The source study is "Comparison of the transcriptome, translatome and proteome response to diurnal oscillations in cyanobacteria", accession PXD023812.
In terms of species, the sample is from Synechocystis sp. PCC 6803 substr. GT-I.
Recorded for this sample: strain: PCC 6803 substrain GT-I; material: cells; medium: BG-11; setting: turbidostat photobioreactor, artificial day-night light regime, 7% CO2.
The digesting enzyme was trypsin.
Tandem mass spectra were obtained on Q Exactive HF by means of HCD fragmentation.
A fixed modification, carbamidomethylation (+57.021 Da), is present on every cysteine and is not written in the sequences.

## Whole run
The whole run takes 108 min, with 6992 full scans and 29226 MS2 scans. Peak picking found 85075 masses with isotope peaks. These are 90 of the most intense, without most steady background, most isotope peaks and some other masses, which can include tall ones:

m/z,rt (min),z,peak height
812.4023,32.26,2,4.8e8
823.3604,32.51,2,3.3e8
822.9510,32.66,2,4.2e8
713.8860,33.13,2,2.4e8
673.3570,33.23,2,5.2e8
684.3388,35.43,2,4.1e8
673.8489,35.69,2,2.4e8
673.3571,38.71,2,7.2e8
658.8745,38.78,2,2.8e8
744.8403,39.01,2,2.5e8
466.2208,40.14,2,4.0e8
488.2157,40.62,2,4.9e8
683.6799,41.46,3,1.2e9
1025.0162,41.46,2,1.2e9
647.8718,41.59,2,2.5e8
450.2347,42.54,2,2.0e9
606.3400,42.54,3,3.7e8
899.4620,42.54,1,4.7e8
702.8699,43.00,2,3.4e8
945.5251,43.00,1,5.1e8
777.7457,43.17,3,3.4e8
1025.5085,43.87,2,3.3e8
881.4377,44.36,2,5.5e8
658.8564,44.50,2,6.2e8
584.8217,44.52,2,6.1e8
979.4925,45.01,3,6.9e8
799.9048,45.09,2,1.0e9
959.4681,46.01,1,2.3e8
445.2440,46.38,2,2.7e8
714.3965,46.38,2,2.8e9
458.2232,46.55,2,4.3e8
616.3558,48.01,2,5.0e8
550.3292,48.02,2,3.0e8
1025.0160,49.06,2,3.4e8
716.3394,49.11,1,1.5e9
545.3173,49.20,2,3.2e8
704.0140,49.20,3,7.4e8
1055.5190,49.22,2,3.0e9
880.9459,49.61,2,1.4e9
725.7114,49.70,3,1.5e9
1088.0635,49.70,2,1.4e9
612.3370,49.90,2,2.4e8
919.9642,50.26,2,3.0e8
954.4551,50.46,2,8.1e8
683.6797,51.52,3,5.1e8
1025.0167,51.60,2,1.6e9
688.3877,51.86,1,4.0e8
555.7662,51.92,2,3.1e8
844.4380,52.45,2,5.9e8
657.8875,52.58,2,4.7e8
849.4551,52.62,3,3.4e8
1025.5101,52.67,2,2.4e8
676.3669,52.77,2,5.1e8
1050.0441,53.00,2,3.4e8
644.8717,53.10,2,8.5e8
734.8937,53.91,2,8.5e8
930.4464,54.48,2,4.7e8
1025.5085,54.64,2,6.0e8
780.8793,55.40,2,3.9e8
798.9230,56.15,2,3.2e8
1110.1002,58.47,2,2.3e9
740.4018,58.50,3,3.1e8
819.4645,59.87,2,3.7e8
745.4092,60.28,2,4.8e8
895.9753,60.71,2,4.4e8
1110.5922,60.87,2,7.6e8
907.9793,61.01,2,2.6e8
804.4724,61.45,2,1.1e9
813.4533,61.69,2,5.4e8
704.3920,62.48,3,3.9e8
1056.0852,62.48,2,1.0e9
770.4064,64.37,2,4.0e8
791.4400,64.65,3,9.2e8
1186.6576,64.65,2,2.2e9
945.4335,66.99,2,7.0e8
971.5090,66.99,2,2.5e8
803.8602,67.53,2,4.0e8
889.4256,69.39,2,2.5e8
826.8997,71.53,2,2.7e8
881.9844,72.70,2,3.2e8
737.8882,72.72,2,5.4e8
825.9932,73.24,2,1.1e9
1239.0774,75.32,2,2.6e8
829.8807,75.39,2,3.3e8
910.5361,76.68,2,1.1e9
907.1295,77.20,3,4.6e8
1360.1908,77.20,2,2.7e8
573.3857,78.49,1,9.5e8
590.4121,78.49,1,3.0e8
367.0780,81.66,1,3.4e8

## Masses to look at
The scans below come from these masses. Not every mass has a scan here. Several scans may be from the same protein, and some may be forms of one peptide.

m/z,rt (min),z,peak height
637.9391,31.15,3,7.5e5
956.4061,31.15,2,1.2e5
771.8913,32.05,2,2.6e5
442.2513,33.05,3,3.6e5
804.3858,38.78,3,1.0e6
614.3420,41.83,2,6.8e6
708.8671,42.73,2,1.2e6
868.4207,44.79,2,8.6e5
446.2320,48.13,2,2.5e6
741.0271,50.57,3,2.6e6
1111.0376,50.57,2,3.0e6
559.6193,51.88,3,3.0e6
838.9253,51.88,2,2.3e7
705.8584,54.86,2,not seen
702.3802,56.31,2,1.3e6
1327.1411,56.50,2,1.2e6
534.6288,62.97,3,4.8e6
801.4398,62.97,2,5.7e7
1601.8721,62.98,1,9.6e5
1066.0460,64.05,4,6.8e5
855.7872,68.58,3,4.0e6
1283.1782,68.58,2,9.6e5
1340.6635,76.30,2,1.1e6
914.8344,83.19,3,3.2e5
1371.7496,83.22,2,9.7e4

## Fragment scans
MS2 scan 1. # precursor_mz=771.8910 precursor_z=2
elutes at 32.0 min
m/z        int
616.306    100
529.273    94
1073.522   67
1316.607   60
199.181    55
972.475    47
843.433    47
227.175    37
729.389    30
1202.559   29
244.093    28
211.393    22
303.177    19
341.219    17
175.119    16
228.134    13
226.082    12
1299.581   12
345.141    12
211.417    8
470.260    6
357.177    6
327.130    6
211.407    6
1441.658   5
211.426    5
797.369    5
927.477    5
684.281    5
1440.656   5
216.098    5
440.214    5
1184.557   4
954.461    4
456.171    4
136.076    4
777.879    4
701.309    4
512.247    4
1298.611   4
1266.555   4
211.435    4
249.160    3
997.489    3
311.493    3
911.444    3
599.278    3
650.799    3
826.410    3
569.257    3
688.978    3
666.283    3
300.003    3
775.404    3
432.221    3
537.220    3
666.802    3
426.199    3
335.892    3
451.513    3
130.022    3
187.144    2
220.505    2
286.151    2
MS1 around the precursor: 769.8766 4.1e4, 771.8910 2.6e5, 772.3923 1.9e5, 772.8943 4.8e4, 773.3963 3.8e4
Candidate: ILNETENLSPEQR
Confidence in the match: 0.99
Alternative assignments: none
Fragment annotation: 175.119 = y1, 303.177 = y2, 432.221 = y3, 529.273 = y4, 616.306 = y5, 729.389 = y6, 843.433 = y7, 972.475 = y8, 1073.522 = y9, 1202.559 = y10, 1316.607 = y11, 227.175 = b2, 341.219 = b3, 470.260 = b4, 927.477 = b8, 286.151 = y2-NH3, 512.247 = y4-NH3, 599.278 = y5-NH3, 826.410 = y7-NH3, 954.461 = y8-H2O, 1184.557 = y10-H2O, 1299.581 = y11-NH3, 797.369 = b7-NH3, 997.489 = b9-NH3, 199.181 = a2, 216.098 = internal NE-CO, 226.082 = internal NE-H2O, 228.134 = internal LN, 244.093 = internal NE, 327.130 = internal NET-H2O, 345.141 = internal NET, 357.177 = internal LNE

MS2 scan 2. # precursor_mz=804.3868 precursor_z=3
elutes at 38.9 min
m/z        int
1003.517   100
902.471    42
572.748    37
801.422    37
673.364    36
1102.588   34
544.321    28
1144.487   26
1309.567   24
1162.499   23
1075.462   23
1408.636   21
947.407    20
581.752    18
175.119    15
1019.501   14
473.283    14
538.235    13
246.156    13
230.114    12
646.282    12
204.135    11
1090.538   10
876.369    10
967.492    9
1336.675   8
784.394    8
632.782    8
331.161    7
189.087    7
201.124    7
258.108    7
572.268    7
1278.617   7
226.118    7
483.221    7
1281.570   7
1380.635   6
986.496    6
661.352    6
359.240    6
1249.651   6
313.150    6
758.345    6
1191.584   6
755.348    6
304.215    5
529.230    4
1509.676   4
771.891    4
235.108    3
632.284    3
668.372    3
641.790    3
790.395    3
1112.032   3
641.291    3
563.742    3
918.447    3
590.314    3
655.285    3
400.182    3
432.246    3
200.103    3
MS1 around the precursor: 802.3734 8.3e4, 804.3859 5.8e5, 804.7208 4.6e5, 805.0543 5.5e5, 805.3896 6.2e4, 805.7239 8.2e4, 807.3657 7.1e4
Candidate: TSESERDAAQSFVTTQEANLAR
Confidence in the match: 0.98
Alternative assignments: none
Fragment annotation: 175.119 = y1, 246.156 = y2, 359.240 = y3, 473.283 = y4, 544.321 = y5, 673.364 = y6, 801.422 = y7, 902.471 = y8, 1003.517 = y9, 1102.588 = y10, 1249.651 = y11, 1336.675 = y12, 1112.032 = y20^2, 189.087 = b2, 876.369 = b8, 947.407 = b9, 1075.462 = b10, 538.235 = b10^2, 1162.499 = b11, 581.752 = b11^2, 1309.567 = b12, 655.285 = b12^2, 1408.636 = b13, 1509.676 = b14, 755.348 = b14^2, 784.394 = y7-NH3, 986.496 = y9-NH3, 529.230 = b10-H2O^2, 1144.487 = b11-H2O, 572.748 = b11-H2O^2, 646.282 = b12-H2O^2, 1281.570 = a12, 1380.635 = a13, 200.103 = internal AQ, 201.124 = internal VT, 230.114 = internal TQ, 235.108 = internal SF, 258.108 = internal QE, 313.150 = internal TTQ-H2O, 331.161 = internal TTQ

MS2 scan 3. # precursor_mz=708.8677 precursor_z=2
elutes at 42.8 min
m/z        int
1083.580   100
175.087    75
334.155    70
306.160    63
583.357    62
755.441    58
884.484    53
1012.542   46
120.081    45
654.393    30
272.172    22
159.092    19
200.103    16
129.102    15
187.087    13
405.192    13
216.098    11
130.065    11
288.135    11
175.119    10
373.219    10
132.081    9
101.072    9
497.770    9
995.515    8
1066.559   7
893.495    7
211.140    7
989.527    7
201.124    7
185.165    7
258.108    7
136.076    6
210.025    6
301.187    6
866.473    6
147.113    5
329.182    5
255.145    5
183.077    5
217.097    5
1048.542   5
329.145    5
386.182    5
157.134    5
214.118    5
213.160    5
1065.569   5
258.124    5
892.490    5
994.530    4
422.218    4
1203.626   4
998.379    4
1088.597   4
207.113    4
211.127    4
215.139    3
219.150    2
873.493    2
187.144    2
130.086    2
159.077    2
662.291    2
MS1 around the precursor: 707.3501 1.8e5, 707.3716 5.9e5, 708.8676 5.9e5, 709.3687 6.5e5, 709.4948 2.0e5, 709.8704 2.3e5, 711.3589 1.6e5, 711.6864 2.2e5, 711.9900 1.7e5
Candidate: FWAQETAPLTPR
Confidence in the match: 0.99
Alternative assignments: none
Fragment annotation: 175.119 = y1, 272.172 = y2, 373.219 = y3, 583.357 = y5, 654.393 = y6, 755.441 = y7, 884.484 = y8, 1012.542 = y9, 1083.580 = y10, 334.155 = b2, 405.192 = b3, 662.291 = b5, 255.145 = y2-NH3, 866.473 = y8-H2O, 994.530 = y9-H2O, 995.515 = y9-NH3, 497.770 = y9-H2O^2, 1065.569 = y10-H2O, 1066.559 = y10-NH3, 306.160 = a2, 187.144 = internal LT-CO, 200.103 = internal AQ, 215.139 = internal LT, 258.108 = internal QE, 258.124 = internal WA, 329.145 = internal AQE, 386.182 = internal WAQ, 101.072 = imm. Q, 120.081 = imm. F, 159.092 = imm. W

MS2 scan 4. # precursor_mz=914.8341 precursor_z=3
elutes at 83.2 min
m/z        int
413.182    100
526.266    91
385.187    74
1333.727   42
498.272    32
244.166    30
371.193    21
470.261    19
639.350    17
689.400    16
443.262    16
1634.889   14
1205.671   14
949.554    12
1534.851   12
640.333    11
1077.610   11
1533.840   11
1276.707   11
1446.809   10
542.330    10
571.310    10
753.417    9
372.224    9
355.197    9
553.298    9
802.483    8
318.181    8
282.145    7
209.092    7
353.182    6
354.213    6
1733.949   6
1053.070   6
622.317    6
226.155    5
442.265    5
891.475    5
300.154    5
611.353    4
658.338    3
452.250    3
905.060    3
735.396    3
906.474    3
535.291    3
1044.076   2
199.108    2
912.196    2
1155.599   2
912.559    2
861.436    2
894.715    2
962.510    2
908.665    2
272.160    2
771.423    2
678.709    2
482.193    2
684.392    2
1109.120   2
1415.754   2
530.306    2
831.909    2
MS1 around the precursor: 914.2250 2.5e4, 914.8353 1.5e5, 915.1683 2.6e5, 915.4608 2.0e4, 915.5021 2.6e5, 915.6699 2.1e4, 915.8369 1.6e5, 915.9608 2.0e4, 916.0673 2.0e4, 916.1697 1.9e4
Candidate: (pyro)-QPGFLIPTTAVTSIGAQQFIFVAQPK
Confidence in the match: 0.99
Alternative assignments: none
Fragment annotation: 244.166 = y2, 372.224 = y3, 443.262 = y4, 542.330 = y5, 689.400 = y6, 802.483 = y7, 949.554 = y8, 1077.610 = y9, 1205.671 = y10, 1276.707 = y11, 1333.727 = y12, 1446.809 = y13, 1533.840 = y14, 1634.889 = y15, 1733.949 = y16, 1109.120 = y21^2, 209.092 = b2, 413.182 = b4, 526.266 = b5, 639.350 = b6, 226.155 = y2-H2O, 354.213 = y3-H2O, 355.197 = y3-NH3, 385.187 = a4, 498.272 = a5, 611.353 = a6, 199.108 = internal PT, 272.160 = internal TAV, 282.145 = internal PTT-H2O, 300.154 = internal PTT, 318.181 = internal GFL, 371.193 = internal PTTA, 470.261 = internal PTTAV, 571.310 = internal PTTAVT, 1534.851 = y14 isotope

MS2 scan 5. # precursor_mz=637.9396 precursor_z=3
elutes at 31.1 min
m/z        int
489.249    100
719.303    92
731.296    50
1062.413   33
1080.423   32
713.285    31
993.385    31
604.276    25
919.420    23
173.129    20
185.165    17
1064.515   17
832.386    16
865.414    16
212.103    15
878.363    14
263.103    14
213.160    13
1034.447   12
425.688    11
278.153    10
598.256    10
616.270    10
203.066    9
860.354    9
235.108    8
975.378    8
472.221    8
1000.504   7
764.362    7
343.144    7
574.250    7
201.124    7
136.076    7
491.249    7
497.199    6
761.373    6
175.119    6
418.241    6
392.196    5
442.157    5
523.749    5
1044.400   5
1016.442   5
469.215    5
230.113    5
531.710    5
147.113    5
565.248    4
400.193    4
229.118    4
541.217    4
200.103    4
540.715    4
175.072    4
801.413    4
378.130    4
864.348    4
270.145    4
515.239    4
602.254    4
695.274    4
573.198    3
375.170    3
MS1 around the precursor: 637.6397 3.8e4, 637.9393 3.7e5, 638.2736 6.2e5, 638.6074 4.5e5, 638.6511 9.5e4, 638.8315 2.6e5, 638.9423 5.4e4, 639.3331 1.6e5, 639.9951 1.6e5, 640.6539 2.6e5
Candidate: ENRSEDFDSIDDPNMK
Confidence in the match: 0.99
Alternative assignments: none
Fragment annotation: 147.113 = y1, 278.153 = y2, 392.196 = y3, 489.249 = y4, 604.276 = y5, 719.303 = y6, 832.386 = y7, 919.420 = y8, 1034.447 = y9, 400.193 = b3, 616.270 = b5, 731.296 = b6, 878.363 = b7, 993.385 = b8, 497.199 = b8^2, 1080.423 = b9, 540.715 = b9^2, 375.170 = y3-NH3, 472.221 = y4-NH3, 1016.442 = y9-H2O, 469.215 = b4-H2O, 598.256 = b5-H2O, 860.354 = b7-H2O, 975.378 = b8-H2O, 1062.413 = b9-H2O, 531.710 = b9-H2O^2, 173.129 = internal SI-CO, 175.072 = internal DS-CO, 201.124 = internal SI, 203.066 = internal DS, 212.103 = internal PN, 229.118 = internal ID, 235.108 = internal DF-CO, 263.103 = internal DF, 343.144 = internal PNM, 378.130 = internal DFD, 442.157 = internal DDPN, 541.217 = b9^2 isotope

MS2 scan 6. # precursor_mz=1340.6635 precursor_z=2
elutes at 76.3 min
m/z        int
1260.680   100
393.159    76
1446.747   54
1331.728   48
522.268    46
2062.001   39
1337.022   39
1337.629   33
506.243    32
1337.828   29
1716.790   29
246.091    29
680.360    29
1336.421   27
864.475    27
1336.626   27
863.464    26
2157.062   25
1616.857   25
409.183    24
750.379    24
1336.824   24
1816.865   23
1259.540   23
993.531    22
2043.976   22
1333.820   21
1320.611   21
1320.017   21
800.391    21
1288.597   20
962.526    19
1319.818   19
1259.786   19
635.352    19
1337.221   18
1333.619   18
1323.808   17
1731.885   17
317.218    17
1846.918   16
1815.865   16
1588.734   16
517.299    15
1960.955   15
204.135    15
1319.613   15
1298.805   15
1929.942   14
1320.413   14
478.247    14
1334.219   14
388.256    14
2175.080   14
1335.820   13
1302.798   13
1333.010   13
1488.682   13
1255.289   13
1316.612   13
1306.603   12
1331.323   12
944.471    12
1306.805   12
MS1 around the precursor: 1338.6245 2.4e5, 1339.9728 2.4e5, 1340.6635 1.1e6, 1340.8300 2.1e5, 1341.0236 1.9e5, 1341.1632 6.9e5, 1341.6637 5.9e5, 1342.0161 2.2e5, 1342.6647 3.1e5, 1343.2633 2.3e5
Candidate: MNFLLTNDDGIDAPGIEALYEALGK
Confidence in the match: 0.99
Alternative assignments: none
Fragment annotation: 204.135 = y2, 317.218 = y3, 388.256 = y4, 517.299 = y5, 680.360 = y6, 864.475 = y8, 993.531 = y9, 1260.680 = y12, 1331.728 = y13, 1446.747 = y14, 1616.857 = y16, 1731.885 = y17, 1846.918 = y18, 1960.955 = y19, 2062.001 = y20, 2175.080 = y21, 246.091 = b2, 393.159 = b3, 506.243 = b4, 2043.976 = y20-H2O, 2157.062 = y21-H2O, 478.247 = a4

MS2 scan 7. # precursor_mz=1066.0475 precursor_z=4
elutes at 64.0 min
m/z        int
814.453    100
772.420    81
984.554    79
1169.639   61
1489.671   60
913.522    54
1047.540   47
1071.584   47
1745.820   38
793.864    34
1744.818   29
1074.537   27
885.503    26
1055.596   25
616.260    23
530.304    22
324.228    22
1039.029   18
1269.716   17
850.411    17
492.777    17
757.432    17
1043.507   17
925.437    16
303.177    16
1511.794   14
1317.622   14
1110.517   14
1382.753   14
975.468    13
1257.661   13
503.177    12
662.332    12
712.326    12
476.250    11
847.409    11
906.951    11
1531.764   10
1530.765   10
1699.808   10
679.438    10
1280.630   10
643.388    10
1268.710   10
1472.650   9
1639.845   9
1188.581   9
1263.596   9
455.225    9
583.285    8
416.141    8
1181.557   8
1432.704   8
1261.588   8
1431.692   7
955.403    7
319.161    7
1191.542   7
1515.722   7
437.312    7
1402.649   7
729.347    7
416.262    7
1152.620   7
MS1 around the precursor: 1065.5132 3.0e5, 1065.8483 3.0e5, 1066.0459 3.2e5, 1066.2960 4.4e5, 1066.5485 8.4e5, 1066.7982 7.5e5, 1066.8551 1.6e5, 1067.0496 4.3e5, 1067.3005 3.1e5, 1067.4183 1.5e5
Candidate: IYAQWGQQVNEGDPILLLEPTQQQENVNAAVGNLNIQR
Confidence in the match: 0.99
Alternative assignments: none
Fragment annotation: 303.177 = y2, 416.262 = y3, 530.304 = y4, 643.388 = y5, 757.432 = y6, 814.453 = y7, 913.522 = y8, 984.554 = y9, 1055.596 = y10, 1169.639 = y11, 1268.710 = y12, 1382.753 = y13, 1511.794 = y14, 1639.845 = y15, 1047.540 = y19^2, 476.250 = b4, 662.332 = b5, 847.409 = b7, 975.468 = b8, 1074.537 = b9, 1188.581 = b10, 1317.622 = b11, 1489.671 = b13, 1699.808 = b15, 1152.620 = y11-NH3, 1039.029 = y19-NH3^2, 1472.650 = b13-NH3, 324.228 = internal PIL, 416.141 = internal NEGD, 437.312 = internal PILL, 455.225 = internal PTQQ, 583.285 = internal PTQQQ, 679.438 = internal PILLLE, 712.326 = internal PTQQQE

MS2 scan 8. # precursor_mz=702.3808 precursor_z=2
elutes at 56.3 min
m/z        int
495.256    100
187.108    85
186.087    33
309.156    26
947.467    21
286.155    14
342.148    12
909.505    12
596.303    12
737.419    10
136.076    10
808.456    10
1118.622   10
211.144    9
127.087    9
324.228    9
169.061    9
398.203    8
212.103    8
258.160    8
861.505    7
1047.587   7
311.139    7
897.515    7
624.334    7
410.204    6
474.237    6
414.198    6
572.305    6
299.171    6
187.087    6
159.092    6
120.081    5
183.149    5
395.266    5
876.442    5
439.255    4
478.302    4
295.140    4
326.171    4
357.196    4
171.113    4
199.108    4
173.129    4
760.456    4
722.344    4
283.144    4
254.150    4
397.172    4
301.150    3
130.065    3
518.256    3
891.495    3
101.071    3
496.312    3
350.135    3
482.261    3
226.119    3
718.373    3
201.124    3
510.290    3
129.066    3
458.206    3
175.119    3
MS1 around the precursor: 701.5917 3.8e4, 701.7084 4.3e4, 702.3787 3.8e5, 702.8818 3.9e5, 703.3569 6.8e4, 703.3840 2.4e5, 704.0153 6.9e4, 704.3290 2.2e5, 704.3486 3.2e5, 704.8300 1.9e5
Candidate: GQLDPLLATPPNPA
Confidence in the match: 0.99
Alternative assignments: none
Fragment annotation: 187.108 = y2, 301.150 = y3, 398.203 = y4, 495.256 = y5, 596.303 = y6, 186.087 = b2, 299.171 = b3, 414.198 = b4, 624.334 = b6, 737.419 = b7, 808.456 = b8, 909.505 = b9, 169.061 = b2-NH3, 397.172 = b4-NH3, 891.495 = b9-H2O, 171.113 = internal TP-CO, 183.149 = internal PL-CO, 199.108 = internal TP, 211.144 = internal PL, 212.103 = internal PN, 309.156 = internal PPN, 324.228 = internal PLL, 326.171 = internal LDP, 395.266 = internal PLLA, 410.204 = internal TPPN, 439.255 = internal LDPL, 496.312 = internal PLLAT, 101.071 = imm. Q

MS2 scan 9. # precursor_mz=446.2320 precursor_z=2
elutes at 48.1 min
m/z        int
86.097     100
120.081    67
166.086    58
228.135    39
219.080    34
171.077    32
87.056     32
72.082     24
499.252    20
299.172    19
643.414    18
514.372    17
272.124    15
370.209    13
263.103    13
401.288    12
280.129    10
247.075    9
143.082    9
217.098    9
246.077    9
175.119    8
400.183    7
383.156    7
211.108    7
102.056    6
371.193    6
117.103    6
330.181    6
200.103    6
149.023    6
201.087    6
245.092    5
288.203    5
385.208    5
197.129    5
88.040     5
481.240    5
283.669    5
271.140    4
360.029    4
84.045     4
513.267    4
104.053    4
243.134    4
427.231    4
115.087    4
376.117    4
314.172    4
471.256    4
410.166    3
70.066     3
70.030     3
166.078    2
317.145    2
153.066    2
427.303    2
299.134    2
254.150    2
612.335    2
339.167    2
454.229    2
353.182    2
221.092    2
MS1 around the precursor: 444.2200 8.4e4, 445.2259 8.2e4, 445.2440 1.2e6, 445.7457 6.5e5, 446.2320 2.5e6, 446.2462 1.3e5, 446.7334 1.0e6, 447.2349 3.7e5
Candidate: VQAAELNF
Confidence in the match: 0.99
Alternative assignments: none
Fragment annotation: 166.086 = y1, 280.129 = y2, 228.135 = b2, 299.172 = b3, 370.209 = b4, 499.252 = b5, 612.335 = b6, 263.103 = y2-NH3, 211.108 = b2-NH3, 353.182 = b4-NH3, 481.240 = b5-H2O, 471.256 = a5, 115.087 = internal AA-CO, 143.082 = internal AA, 200.103 = internal QA, 201.087 = internal AE, 243.134 = internal EL, 271.140 = internal QAA, 272.124 = internal AAE, 314.172 = internal AEL, 385.208 = internal AAEL, 400.183 = internal QAAE, 72.082 = imm. V, 84.045 = imm. E-H2O, 86.097 = imm. L/I, 87.056 = imm. N, 102.056 = imm. E, 120.081 = imm. F
Another precursor seems to contribute: DMEIILR (2+, m/z 445.24): 175.119 = y1, 247.075 = b2, 288.203 = y2, 376.117 = b3, 401.288 = y3, 514.372 = y4, 643.414 = y5

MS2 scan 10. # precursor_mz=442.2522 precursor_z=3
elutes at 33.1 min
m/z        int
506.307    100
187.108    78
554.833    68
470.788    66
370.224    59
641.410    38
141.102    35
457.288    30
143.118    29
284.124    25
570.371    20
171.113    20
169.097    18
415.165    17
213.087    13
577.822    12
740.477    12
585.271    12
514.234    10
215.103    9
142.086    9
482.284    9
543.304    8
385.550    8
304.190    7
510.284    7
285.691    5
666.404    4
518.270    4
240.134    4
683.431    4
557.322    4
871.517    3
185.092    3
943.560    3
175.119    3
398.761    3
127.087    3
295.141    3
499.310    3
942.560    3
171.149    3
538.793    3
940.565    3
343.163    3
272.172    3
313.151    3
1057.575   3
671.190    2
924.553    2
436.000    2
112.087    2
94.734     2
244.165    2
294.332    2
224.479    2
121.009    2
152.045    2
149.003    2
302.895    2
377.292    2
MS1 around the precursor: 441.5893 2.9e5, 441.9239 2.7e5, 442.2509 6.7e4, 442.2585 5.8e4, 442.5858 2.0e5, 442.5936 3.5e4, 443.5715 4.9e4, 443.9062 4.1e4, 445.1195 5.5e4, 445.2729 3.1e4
Candidate: VAPDAMVALGRPK
Confidence in the match: 0.99
Alternative assignments: none
Fragment annotation: 244.165 = y2, 457.288 = y4, 570.371 = y5, 285.691 = y5^2, 641.410 = y6, 740.477 = y7, 871.517 = y8, 942.560 = y9, 1057.575 = y10, 577.822 = y11^2, 385.550 = y11^3, 171.113 = b2, 585.271 = b6, 143.118 = a2, 284.124 = internal APD, 415.165 = internal PDAM, 514.234 = internal PDAMV, 112.087 = imm. R-NH3, 943.560 = y9 isotope

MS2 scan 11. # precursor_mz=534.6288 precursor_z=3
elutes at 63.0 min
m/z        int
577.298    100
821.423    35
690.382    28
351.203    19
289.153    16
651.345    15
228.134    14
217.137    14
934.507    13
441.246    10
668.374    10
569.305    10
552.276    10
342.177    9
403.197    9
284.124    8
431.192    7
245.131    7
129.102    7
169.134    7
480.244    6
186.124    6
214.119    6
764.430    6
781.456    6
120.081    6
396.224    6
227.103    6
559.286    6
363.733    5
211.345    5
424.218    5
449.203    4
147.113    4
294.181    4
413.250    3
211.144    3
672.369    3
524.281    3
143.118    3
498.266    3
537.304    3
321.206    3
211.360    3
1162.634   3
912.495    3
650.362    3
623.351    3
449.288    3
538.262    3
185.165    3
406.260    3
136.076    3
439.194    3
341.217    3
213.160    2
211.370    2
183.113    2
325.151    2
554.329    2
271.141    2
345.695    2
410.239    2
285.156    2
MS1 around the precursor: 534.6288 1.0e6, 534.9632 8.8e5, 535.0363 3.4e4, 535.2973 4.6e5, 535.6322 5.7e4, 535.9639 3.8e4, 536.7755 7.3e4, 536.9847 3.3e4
Candidate: GGLNVGAVLMLPEGFK
Confidence in the match: 0.99
Alternative assignments: none
Fragment annotation: 147.113 = y1, 294.181 = y2, 351.203 = y3, 480.244 = y4, 577.298 = y5, 289.153 = y5^2, 690.382 = y6, 345.695 = y6^2, 821.423 = y7, 934.507 = y8, 228.134 = b3, 342.177 = b4, 441.246 = b5, 498.266 = b6, 569.305 = b7, 668.374 = b8, 781.456 = b9, 912.495 = b10, 129.102 = y1-H2O, 559.286 = y5-H2O, 672.369 = y6-H2O, 325.151 = b4-NH3, 424.218 = b5-NH3, 552.276 = b7-NH3, 650.362 = b8-H2O, 651.345 = b8-NH3, 764.430 = b9-NH3, 413.250 = a5, 185.165 = internal VL-CO, 186.124 = internal NV-CO, 211.144 = internal LP, 213.160 = internal VL, 214.119 = internal NV, 217.137 = internal LM-CO, 227.103 = internal PE, 245.131 = internal LM, 271.141 = internal NVG, 284.124 = internal PEG, 285.156 = internal GLN, 341.217 = internal GAVL, 431.192 = internal PEGF, 120.081 = imm. F

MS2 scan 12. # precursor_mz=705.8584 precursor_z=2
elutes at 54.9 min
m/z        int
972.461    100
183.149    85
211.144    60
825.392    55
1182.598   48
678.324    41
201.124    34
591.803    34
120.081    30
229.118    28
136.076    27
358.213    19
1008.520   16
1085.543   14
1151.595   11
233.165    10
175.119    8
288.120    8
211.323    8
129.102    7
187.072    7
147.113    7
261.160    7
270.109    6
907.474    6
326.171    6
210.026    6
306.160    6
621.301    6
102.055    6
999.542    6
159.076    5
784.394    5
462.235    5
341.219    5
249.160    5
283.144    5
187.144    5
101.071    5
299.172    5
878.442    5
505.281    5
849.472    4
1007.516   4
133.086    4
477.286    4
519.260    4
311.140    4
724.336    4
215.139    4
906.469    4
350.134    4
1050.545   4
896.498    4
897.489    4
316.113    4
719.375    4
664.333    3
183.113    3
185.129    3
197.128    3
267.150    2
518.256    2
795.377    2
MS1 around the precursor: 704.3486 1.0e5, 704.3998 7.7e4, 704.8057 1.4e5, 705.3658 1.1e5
Candidate: VEPIFFGSVERM
Confidence in the match: 0.99
Alternative assignments: none
Fragment annotation: 306.160 = y2, 621.301 = y5, 678.324 = y6, 825.392 = y7, 972.461 = y8, 1085.543 = y9, 1182.598 = y10, 591.803 = y10^2, 229.118 = b2, 326.171 = b3, 201.124 = a2, 183.149 = internal PI-CO, 211.144 = internal PI, 233.165 = internal IF-CO, 261.160 = internal IF, 358.213 = internal PIF, 505.281 = internal PIFF, 102.055 = imm. E, 120.081 = imm. F

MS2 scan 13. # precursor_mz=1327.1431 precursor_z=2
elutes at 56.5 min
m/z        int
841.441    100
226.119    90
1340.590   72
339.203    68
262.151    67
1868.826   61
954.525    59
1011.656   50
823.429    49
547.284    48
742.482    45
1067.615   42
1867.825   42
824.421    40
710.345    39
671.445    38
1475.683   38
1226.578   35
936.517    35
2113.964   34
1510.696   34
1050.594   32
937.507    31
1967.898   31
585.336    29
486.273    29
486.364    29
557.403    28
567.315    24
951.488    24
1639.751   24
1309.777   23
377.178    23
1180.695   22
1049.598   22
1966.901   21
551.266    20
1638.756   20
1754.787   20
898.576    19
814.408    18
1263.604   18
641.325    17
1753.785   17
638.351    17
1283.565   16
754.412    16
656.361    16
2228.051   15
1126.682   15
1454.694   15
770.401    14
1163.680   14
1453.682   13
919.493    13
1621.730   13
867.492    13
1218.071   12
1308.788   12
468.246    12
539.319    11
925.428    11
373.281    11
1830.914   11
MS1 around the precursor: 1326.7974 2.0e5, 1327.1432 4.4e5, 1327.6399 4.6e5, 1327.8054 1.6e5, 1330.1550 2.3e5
Candidate: TVPQIFVNDQGIGGCDQLYGLDSR at M+1
Confidence in the match: 0.99
Alternative assignments: none
Fragment annotation: 262.151 = y2, 377.178 = y3, 547.284 = y5, 710.345 = y6, 823.429 = y7, 951.488 = y8, 1283.565 = y11, 1340.590 = y12, 1453.682 = y13, 1510.696 = y14, 1638.756 = y15, 1753.785 = y16, 1867.825 = y17, 1966.901 = y18, 2113.964 = y19, 1226.578 = y22^2, 539.319 = b5, 1621.730 = y15-NH3, 1218.071 = y22-NH3^2, 339.203 = internal PQI, 486.273 = internal PQIF, 585.336 = internal PQIFV, 1454.694 = y13 isotope, 1639.751 = y15 isotope, 1754.787 = y16 isotope, 1868.826 = y17 isotope, 1967.898 = y18 isotope

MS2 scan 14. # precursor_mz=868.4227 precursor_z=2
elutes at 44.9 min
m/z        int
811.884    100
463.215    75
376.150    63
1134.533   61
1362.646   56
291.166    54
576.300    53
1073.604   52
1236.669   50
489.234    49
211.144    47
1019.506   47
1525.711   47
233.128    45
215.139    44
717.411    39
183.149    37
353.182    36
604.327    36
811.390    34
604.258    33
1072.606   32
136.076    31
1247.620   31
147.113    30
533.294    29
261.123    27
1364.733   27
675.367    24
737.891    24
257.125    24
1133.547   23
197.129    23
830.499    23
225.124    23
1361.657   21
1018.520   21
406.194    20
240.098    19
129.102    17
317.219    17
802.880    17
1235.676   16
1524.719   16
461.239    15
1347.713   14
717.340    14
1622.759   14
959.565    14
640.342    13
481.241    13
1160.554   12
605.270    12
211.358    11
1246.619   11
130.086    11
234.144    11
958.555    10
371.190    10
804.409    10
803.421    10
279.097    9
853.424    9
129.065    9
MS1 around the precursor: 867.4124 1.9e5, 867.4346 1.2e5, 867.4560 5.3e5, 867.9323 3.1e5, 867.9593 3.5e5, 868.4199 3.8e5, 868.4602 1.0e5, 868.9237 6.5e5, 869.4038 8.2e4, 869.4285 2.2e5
Candidate: IPYDLDSQQ(deam)VLGDGSK
Confidence in the match: 0.60
Alternative assignments: IPYDLDSQ(deam)QVLGDGSK (0.35)
The peaks do not settle the modification site.
Fragment annotation under the best match: 147.113 = y1, 234.144 = y2, 291.166 = y3, 406.194 = y4, 463.215 = y5, 576.300 = y6, 675.367 = y7, 804.409 = y8, 1019.506 = y10, 1134.533 = y11, 1247.620 = y12, 1362.646 = y13, 1525.711 = y14, 1622.759 = y15, 811.884 = y15^2, 211.144 = b2, 489.234 = b4, 717.340 = b6, 1160.554 = b10, 129.102 = y1-H2O, 130.086 = y1-NH3, 802.880 = y15-H2O^2, 183.149 = a2, 461.239 = a4, 233.128 = internal PY-CO, 261.123 = internal PY, 279.097 = internal YD, 376.150 = internal PYD, 136.076 = imm. Y

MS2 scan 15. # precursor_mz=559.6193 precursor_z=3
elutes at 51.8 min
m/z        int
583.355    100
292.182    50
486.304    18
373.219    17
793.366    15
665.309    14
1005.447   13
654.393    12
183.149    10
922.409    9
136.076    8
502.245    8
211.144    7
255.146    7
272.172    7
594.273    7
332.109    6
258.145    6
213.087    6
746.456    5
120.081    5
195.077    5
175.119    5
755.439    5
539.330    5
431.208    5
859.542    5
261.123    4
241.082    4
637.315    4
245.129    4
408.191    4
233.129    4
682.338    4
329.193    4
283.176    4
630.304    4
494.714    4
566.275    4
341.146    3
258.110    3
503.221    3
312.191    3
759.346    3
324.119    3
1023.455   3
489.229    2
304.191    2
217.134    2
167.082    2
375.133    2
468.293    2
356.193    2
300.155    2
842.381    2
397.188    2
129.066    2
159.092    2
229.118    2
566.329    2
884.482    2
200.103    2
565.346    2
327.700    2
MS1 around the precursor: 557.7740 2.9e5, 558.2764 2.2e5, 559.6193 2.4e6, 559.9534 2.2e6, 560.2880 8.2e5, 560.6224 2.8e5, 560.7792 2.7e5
Against scan 3, this peptide measures about 260.12 Da heavier. Shared peaks include that scan's y1, y2, y3, y5, y6, y7 and y8. Moved by the same mass: that scan's b2 to 594.273 (b4 here), b3 to 665.309 (b5 here), b5 to 922.409 (b7 here).
Candidate: YPFWAQETAPLTPR
Confidence in the match: 0.98
Alternative assignments: none
Fragment annotation: 175.119 = y1, 272.172 = y2, 373.219 = y3, 486.304 = y4, 583.355 = y5, 292.182 = y5^2, 654.393 = y6, 327.700 = y6^2, 755.439 = y7, 884.482 = y8, 261.123 = b2, 408.191 = b3, 594.273 = b4, 665.309 = b5, 793.366 = b6, 922.409 = b7, 1023.455 = b8, 255.146 = y2-NH3, 356.193 = y3-NH3, 468.293 = y4-H2O, 565.346 = y5-H2O, 566.329 = y5-NH3, 283.176 = y5-H2O^2, 1005.447 = b8-H2O, 233.129 = a2, 566.275 = a4, 637.315 = a5, 183.149 = internal PL-CO, 200.103 = internal AQ, 211.144 = internal PL, 217.134 = internal PF-CO, 245.129 = internal PF, 258.110 = internal QE, 312.191 = internal PLT, 431.208 = internal PFW, 502.245 = internal PFWA, 630.304 = internal PFWAQ, 759.346 = internal PFWAQE, 120.081 = imm. F, 136.076 = imm. Y, 159.092 = imm. W

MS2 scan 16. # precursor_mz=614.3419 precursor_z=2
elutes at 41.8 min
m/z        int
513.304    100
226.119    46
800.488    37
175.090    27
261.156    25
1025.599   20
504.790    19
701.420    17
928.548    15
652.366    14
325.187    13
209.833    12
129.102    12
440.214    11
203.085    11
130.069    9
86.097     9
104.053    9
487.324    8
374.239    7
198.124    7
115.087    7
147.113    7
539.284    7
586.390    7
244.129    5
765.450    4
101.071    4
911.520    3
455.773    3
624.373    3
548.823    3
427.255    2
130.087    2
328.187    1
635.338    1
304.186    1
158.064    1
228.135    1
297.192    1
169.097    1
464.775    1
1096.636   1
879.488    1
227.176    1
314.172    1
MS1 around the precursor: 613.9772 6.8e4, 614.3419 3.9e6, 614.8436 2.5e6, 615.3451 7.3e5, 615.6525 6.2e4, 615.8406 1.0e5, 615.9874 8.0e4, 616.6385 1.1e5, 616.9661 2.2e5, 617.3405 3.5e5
Candidate: MAPQVDVLINK
Confidence in the match: 0.99
Alternative assignments: none
Fragment annotation: 147.113 = y1, 261.156 = y2, 374.239 = y3, 487.324 = y4, 586.390 = y5, 701.420 = y6, 800.488 = y7, 928.548 = y8, 464.775 = y8^2, 1025.599 = y9, 513.304 = y9^2, 1096.636 = y10, 548.823 = y10^2, 203.085 = b2, 129.102 = y1-H2O, 130.087 = y1-NH3, 244.129 = y2-NH3, 911.520 = y8-NH3, 455.773 = y8-H2O^2, 504.790 = y9-NH3^2, 175.090 = a2, 169.097 = internal AP, 198.124 = internal PQ-CO, 226.119 = internal PQ, 227.176 = internal LI, 228.135 = internal QV, 314.172 = internal VDV, 325.187 = internal PQV, 328.187 = internal DVL, 427.255 = internal VDVL, 440.214 = internal PQVD, 539.284 = internal PQVDV, 652.366 = internal PQVDVL, 86.097 = imm. L/I, 101.071 = imm. Q, 104.053 = imm. M

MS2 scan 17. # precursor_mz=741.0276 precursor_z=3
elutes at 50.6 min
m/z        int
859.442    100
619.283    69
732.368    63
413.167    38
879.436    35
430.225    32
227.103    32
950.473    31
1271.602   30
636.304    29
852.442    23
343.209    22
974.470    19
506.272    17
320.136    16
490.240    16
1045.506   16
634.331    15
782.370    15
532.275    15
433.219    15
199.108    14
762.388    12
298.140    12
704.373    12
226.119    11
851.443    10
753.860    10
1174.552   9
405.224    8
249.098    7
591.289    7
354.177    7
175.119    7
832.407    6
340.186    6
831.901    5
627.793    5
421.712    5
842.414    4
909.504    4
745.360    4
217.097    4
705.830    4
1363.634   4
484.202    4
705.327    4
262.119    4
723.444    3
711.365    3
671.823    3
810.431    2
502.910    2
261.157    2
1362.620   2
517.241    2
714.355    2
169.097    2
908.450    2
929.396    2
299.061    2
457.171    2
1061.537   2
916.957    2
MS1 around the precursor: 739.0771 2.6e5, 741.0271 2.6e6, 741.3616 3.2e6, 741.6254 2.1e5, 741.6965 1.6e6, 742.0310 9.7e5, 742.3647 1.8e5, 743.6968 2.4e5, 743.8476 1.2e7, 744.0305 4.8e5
Candidate: (pyro)-QHALGEIFAPEADPQQYPAR
Confidence in the match: 0.99
Alternative assignments: none
Fragment annotation: 175.119 = y1, 343.209 = y3, 506.272 = y4, 634.331 = y5, 762.388 = y6, 859.442 = y7, 430.225 = y7^2, 974.470 = y8, 1045.506 = y9, 1174.552 = y10, 1271.602 = y11, 636.304 = y11^2, 671.823 = y12^2, 745.360 = y13^2, 249.098 = b2, 320.136 = b3, 433.219 = b4, 490.240 = b5, 619.283 = b6, 732.368 = b7, 879.436 = b8, 950.473 = b9, 842.414 = y7-NH3, 421.712 = y7-NH3^2, 627.793 = y11-NH3^2, 714.355 = b7-H2O, 405.224 = a4, 591.289 = a6, 704.373 = a7, 851.443 = a8, 169.097 = internal AP, 199.108 = internal PE-CO, 226.119 = internal PQ, 227.103 = internal PE, 298.140 = internal APE, 354.177 = internal PQQ, 413.167 = internal PEAD, 517.241 = internal PQQY

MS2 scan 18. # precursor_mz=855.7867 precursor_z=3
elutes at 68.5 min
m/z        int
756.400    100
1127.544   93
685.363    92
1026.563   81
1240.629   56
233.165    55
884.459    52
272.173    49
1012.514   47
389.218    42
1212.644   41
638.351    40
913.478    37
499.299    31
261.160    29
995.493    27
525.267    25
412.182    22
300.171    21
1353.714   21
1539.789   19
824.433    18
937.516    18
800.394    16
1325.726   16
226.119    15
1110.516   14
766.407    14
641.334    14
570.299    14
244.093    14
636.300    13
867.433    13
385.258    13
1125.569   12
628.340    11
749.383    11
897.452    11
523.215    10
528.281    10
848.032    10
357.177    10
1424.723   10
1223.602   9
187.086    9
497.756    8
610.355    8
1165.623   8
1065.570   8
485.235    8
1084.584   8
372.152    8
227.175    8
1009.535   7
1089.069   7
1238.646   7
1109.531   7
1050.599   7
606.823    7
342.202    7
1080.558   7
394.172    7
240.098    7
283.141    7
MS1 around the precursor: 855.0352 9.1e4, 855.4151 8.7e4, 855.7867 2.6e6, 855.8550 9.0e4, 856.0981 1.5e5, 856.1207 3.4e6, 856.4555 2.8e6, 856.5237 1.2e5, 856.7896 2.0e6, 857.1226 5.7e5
Candidate: FIQPQGELIWLLDQQAGENLRP
Confidence in the match: 0.99
Alternative assignments: none
Fragment annotation: 272.173 = y2, 385.258 = y3, 499.299 = y4, 628.340 = y5, 685.363 = y6, 756.400 = y7, 884.459 = y8, 1012.514 = y9, 1127.544 = y10, 1240.629 = y11, 1353.714 = y12, 1539.789 = y13, 1089.069 = y19^2, 261.160 = b2, 389.218 = b3, 800.394 = b7, 913.478 = b8, 1026.563 = b9, 1212.644 = b10, 1325.726 = b11, 867.433 = y8-NH3, 995.493 = y9-NH3, 497.756 = y9-H2O^2, 1109.531 = y10-H2O, 1110.516 = y10-NH3, 1223.602 = y11-NH3, 1080.558 = y19-NH3^2, 1009.535 = b9-NH3, 233.165 = a2, 226.119 = internal QP, 227.175 = internal LI, 244.093 = internal DQ, 283.141 = internal PQG, 300.171 = internal IW, 342.202 = internal LLD, 357.177 = internal LDQ, 372.152 = internal DQQ, 412.182 = internal PQGE, 485.235 = internal LDQQ, 525.267 = internal PQGEL, 528.281 = internal WLLD, 638.351 = internal PQGELI

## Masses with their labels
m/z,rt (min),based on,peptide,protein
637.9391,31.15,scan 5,ENRSEDFDSIDDPNMK,rpoZ
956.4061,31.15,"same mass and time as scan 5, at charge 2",ENRSEDFDSIDDPNMK,rpoZ
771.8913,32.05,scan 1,ILNETENLSPEQR,Sll0242 protein (P73896)
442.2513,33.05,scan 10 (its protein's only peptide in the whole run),VAPDAMVALGRPK,Sll1461 protein (P73439) (rests on one peptide)
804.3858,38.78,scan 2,TSESERDAAQSFVTTQEANLAR,Sll0180 protein (Q55776)
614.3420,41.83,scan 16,MAPQVDVLINK,pgl
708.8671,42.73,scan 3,FWAQETAPLTPR,petA
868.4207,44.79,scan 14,IPYDLDSQQ(deam)VLGDGSK (site uncertain),petA
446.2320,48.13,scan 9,VQAAELNF,petA
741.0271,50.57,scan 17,(pyro)-QHALGEIFAPEADPQQYPAR,pgl
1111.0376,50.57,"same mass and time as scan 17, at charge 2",(pyro)-QHALGEIFAPEADPQQYPAR,pgl
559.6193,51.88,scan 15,YPFWAQETAPLTPR,petA
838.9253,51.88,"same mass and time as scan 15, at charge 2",YPFWAQETAPLTPR,petA
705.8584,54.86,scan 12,VEPIFFGSVERM,Ssl2781 protein (P73945)
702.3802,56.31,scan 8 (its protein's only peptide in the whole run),GQLDPLLATPPNPA,slr1562 (rests on one peptide)
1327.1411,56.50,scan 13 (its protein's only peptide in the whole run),TVPQIFVNDQGIGGCDQLYGLDSR at M+1,slr1562 (rests on one peptide)
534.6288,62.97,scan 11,GGLNVGAVLMLPEGFK,petA
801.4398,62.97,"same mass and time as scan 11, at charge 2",GGLNVGAVLMLPEGFK,petA
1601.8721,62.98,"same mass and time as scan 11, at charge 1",GGLNVGAVLMLPEGFK,petA
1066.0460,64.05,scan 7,IYAQWGQQVNEGDPILLLEPTQQQENVNAAVGNLNIQR,Sll0180 protein (Q55776)
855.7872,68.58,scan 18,FIQPQGELIWLLDQQAGENLRP,pgl
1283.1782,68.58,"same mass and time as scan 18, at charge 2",FIQPQGELIWLLDQQAGENLRP,pgl
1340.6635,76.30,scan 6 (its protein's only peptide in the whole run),MNFLLTNDDGIDAPGIEALYEALGK,sll1459 (rests on one peptide)
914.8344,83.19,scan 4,(pyro)-QPGFLIPTTAVTSIGAQQFIFVAQPK,Sll0180 protein (Q55776)
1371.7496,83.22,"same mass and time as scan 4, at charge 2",(pyro)-QPGFLIPTTAVTSIGAQQFIFVAQPK,Sll0180 protein (Q55776)

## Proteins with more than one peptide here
- Scans 2, 4 and 7: 3 peptides of Sll0180 protein (sll0180, Q55776). These scans cover residues 78-115, 127-148 and 397-422 of its 501 residues.
- Scans 3, 9, 11, 14 and 15: 5 peptides of Cytochrome f (petA, P26287). These scans cover residues 45-58, 96-127 and 321-328 of its 328 residues.
- Scans 8 and 13: 2 peptides of Probable glutaredoxin slr1562 (slr1562, P74593). These scans cover residues 72-109 of its 109 residues.
- Scans 16, 17 and 18: 3 peptides of 6-phosphogluconolactonase (pgl, P74618). These scans cover residues 1-11 and 199-240 of its 240 residues.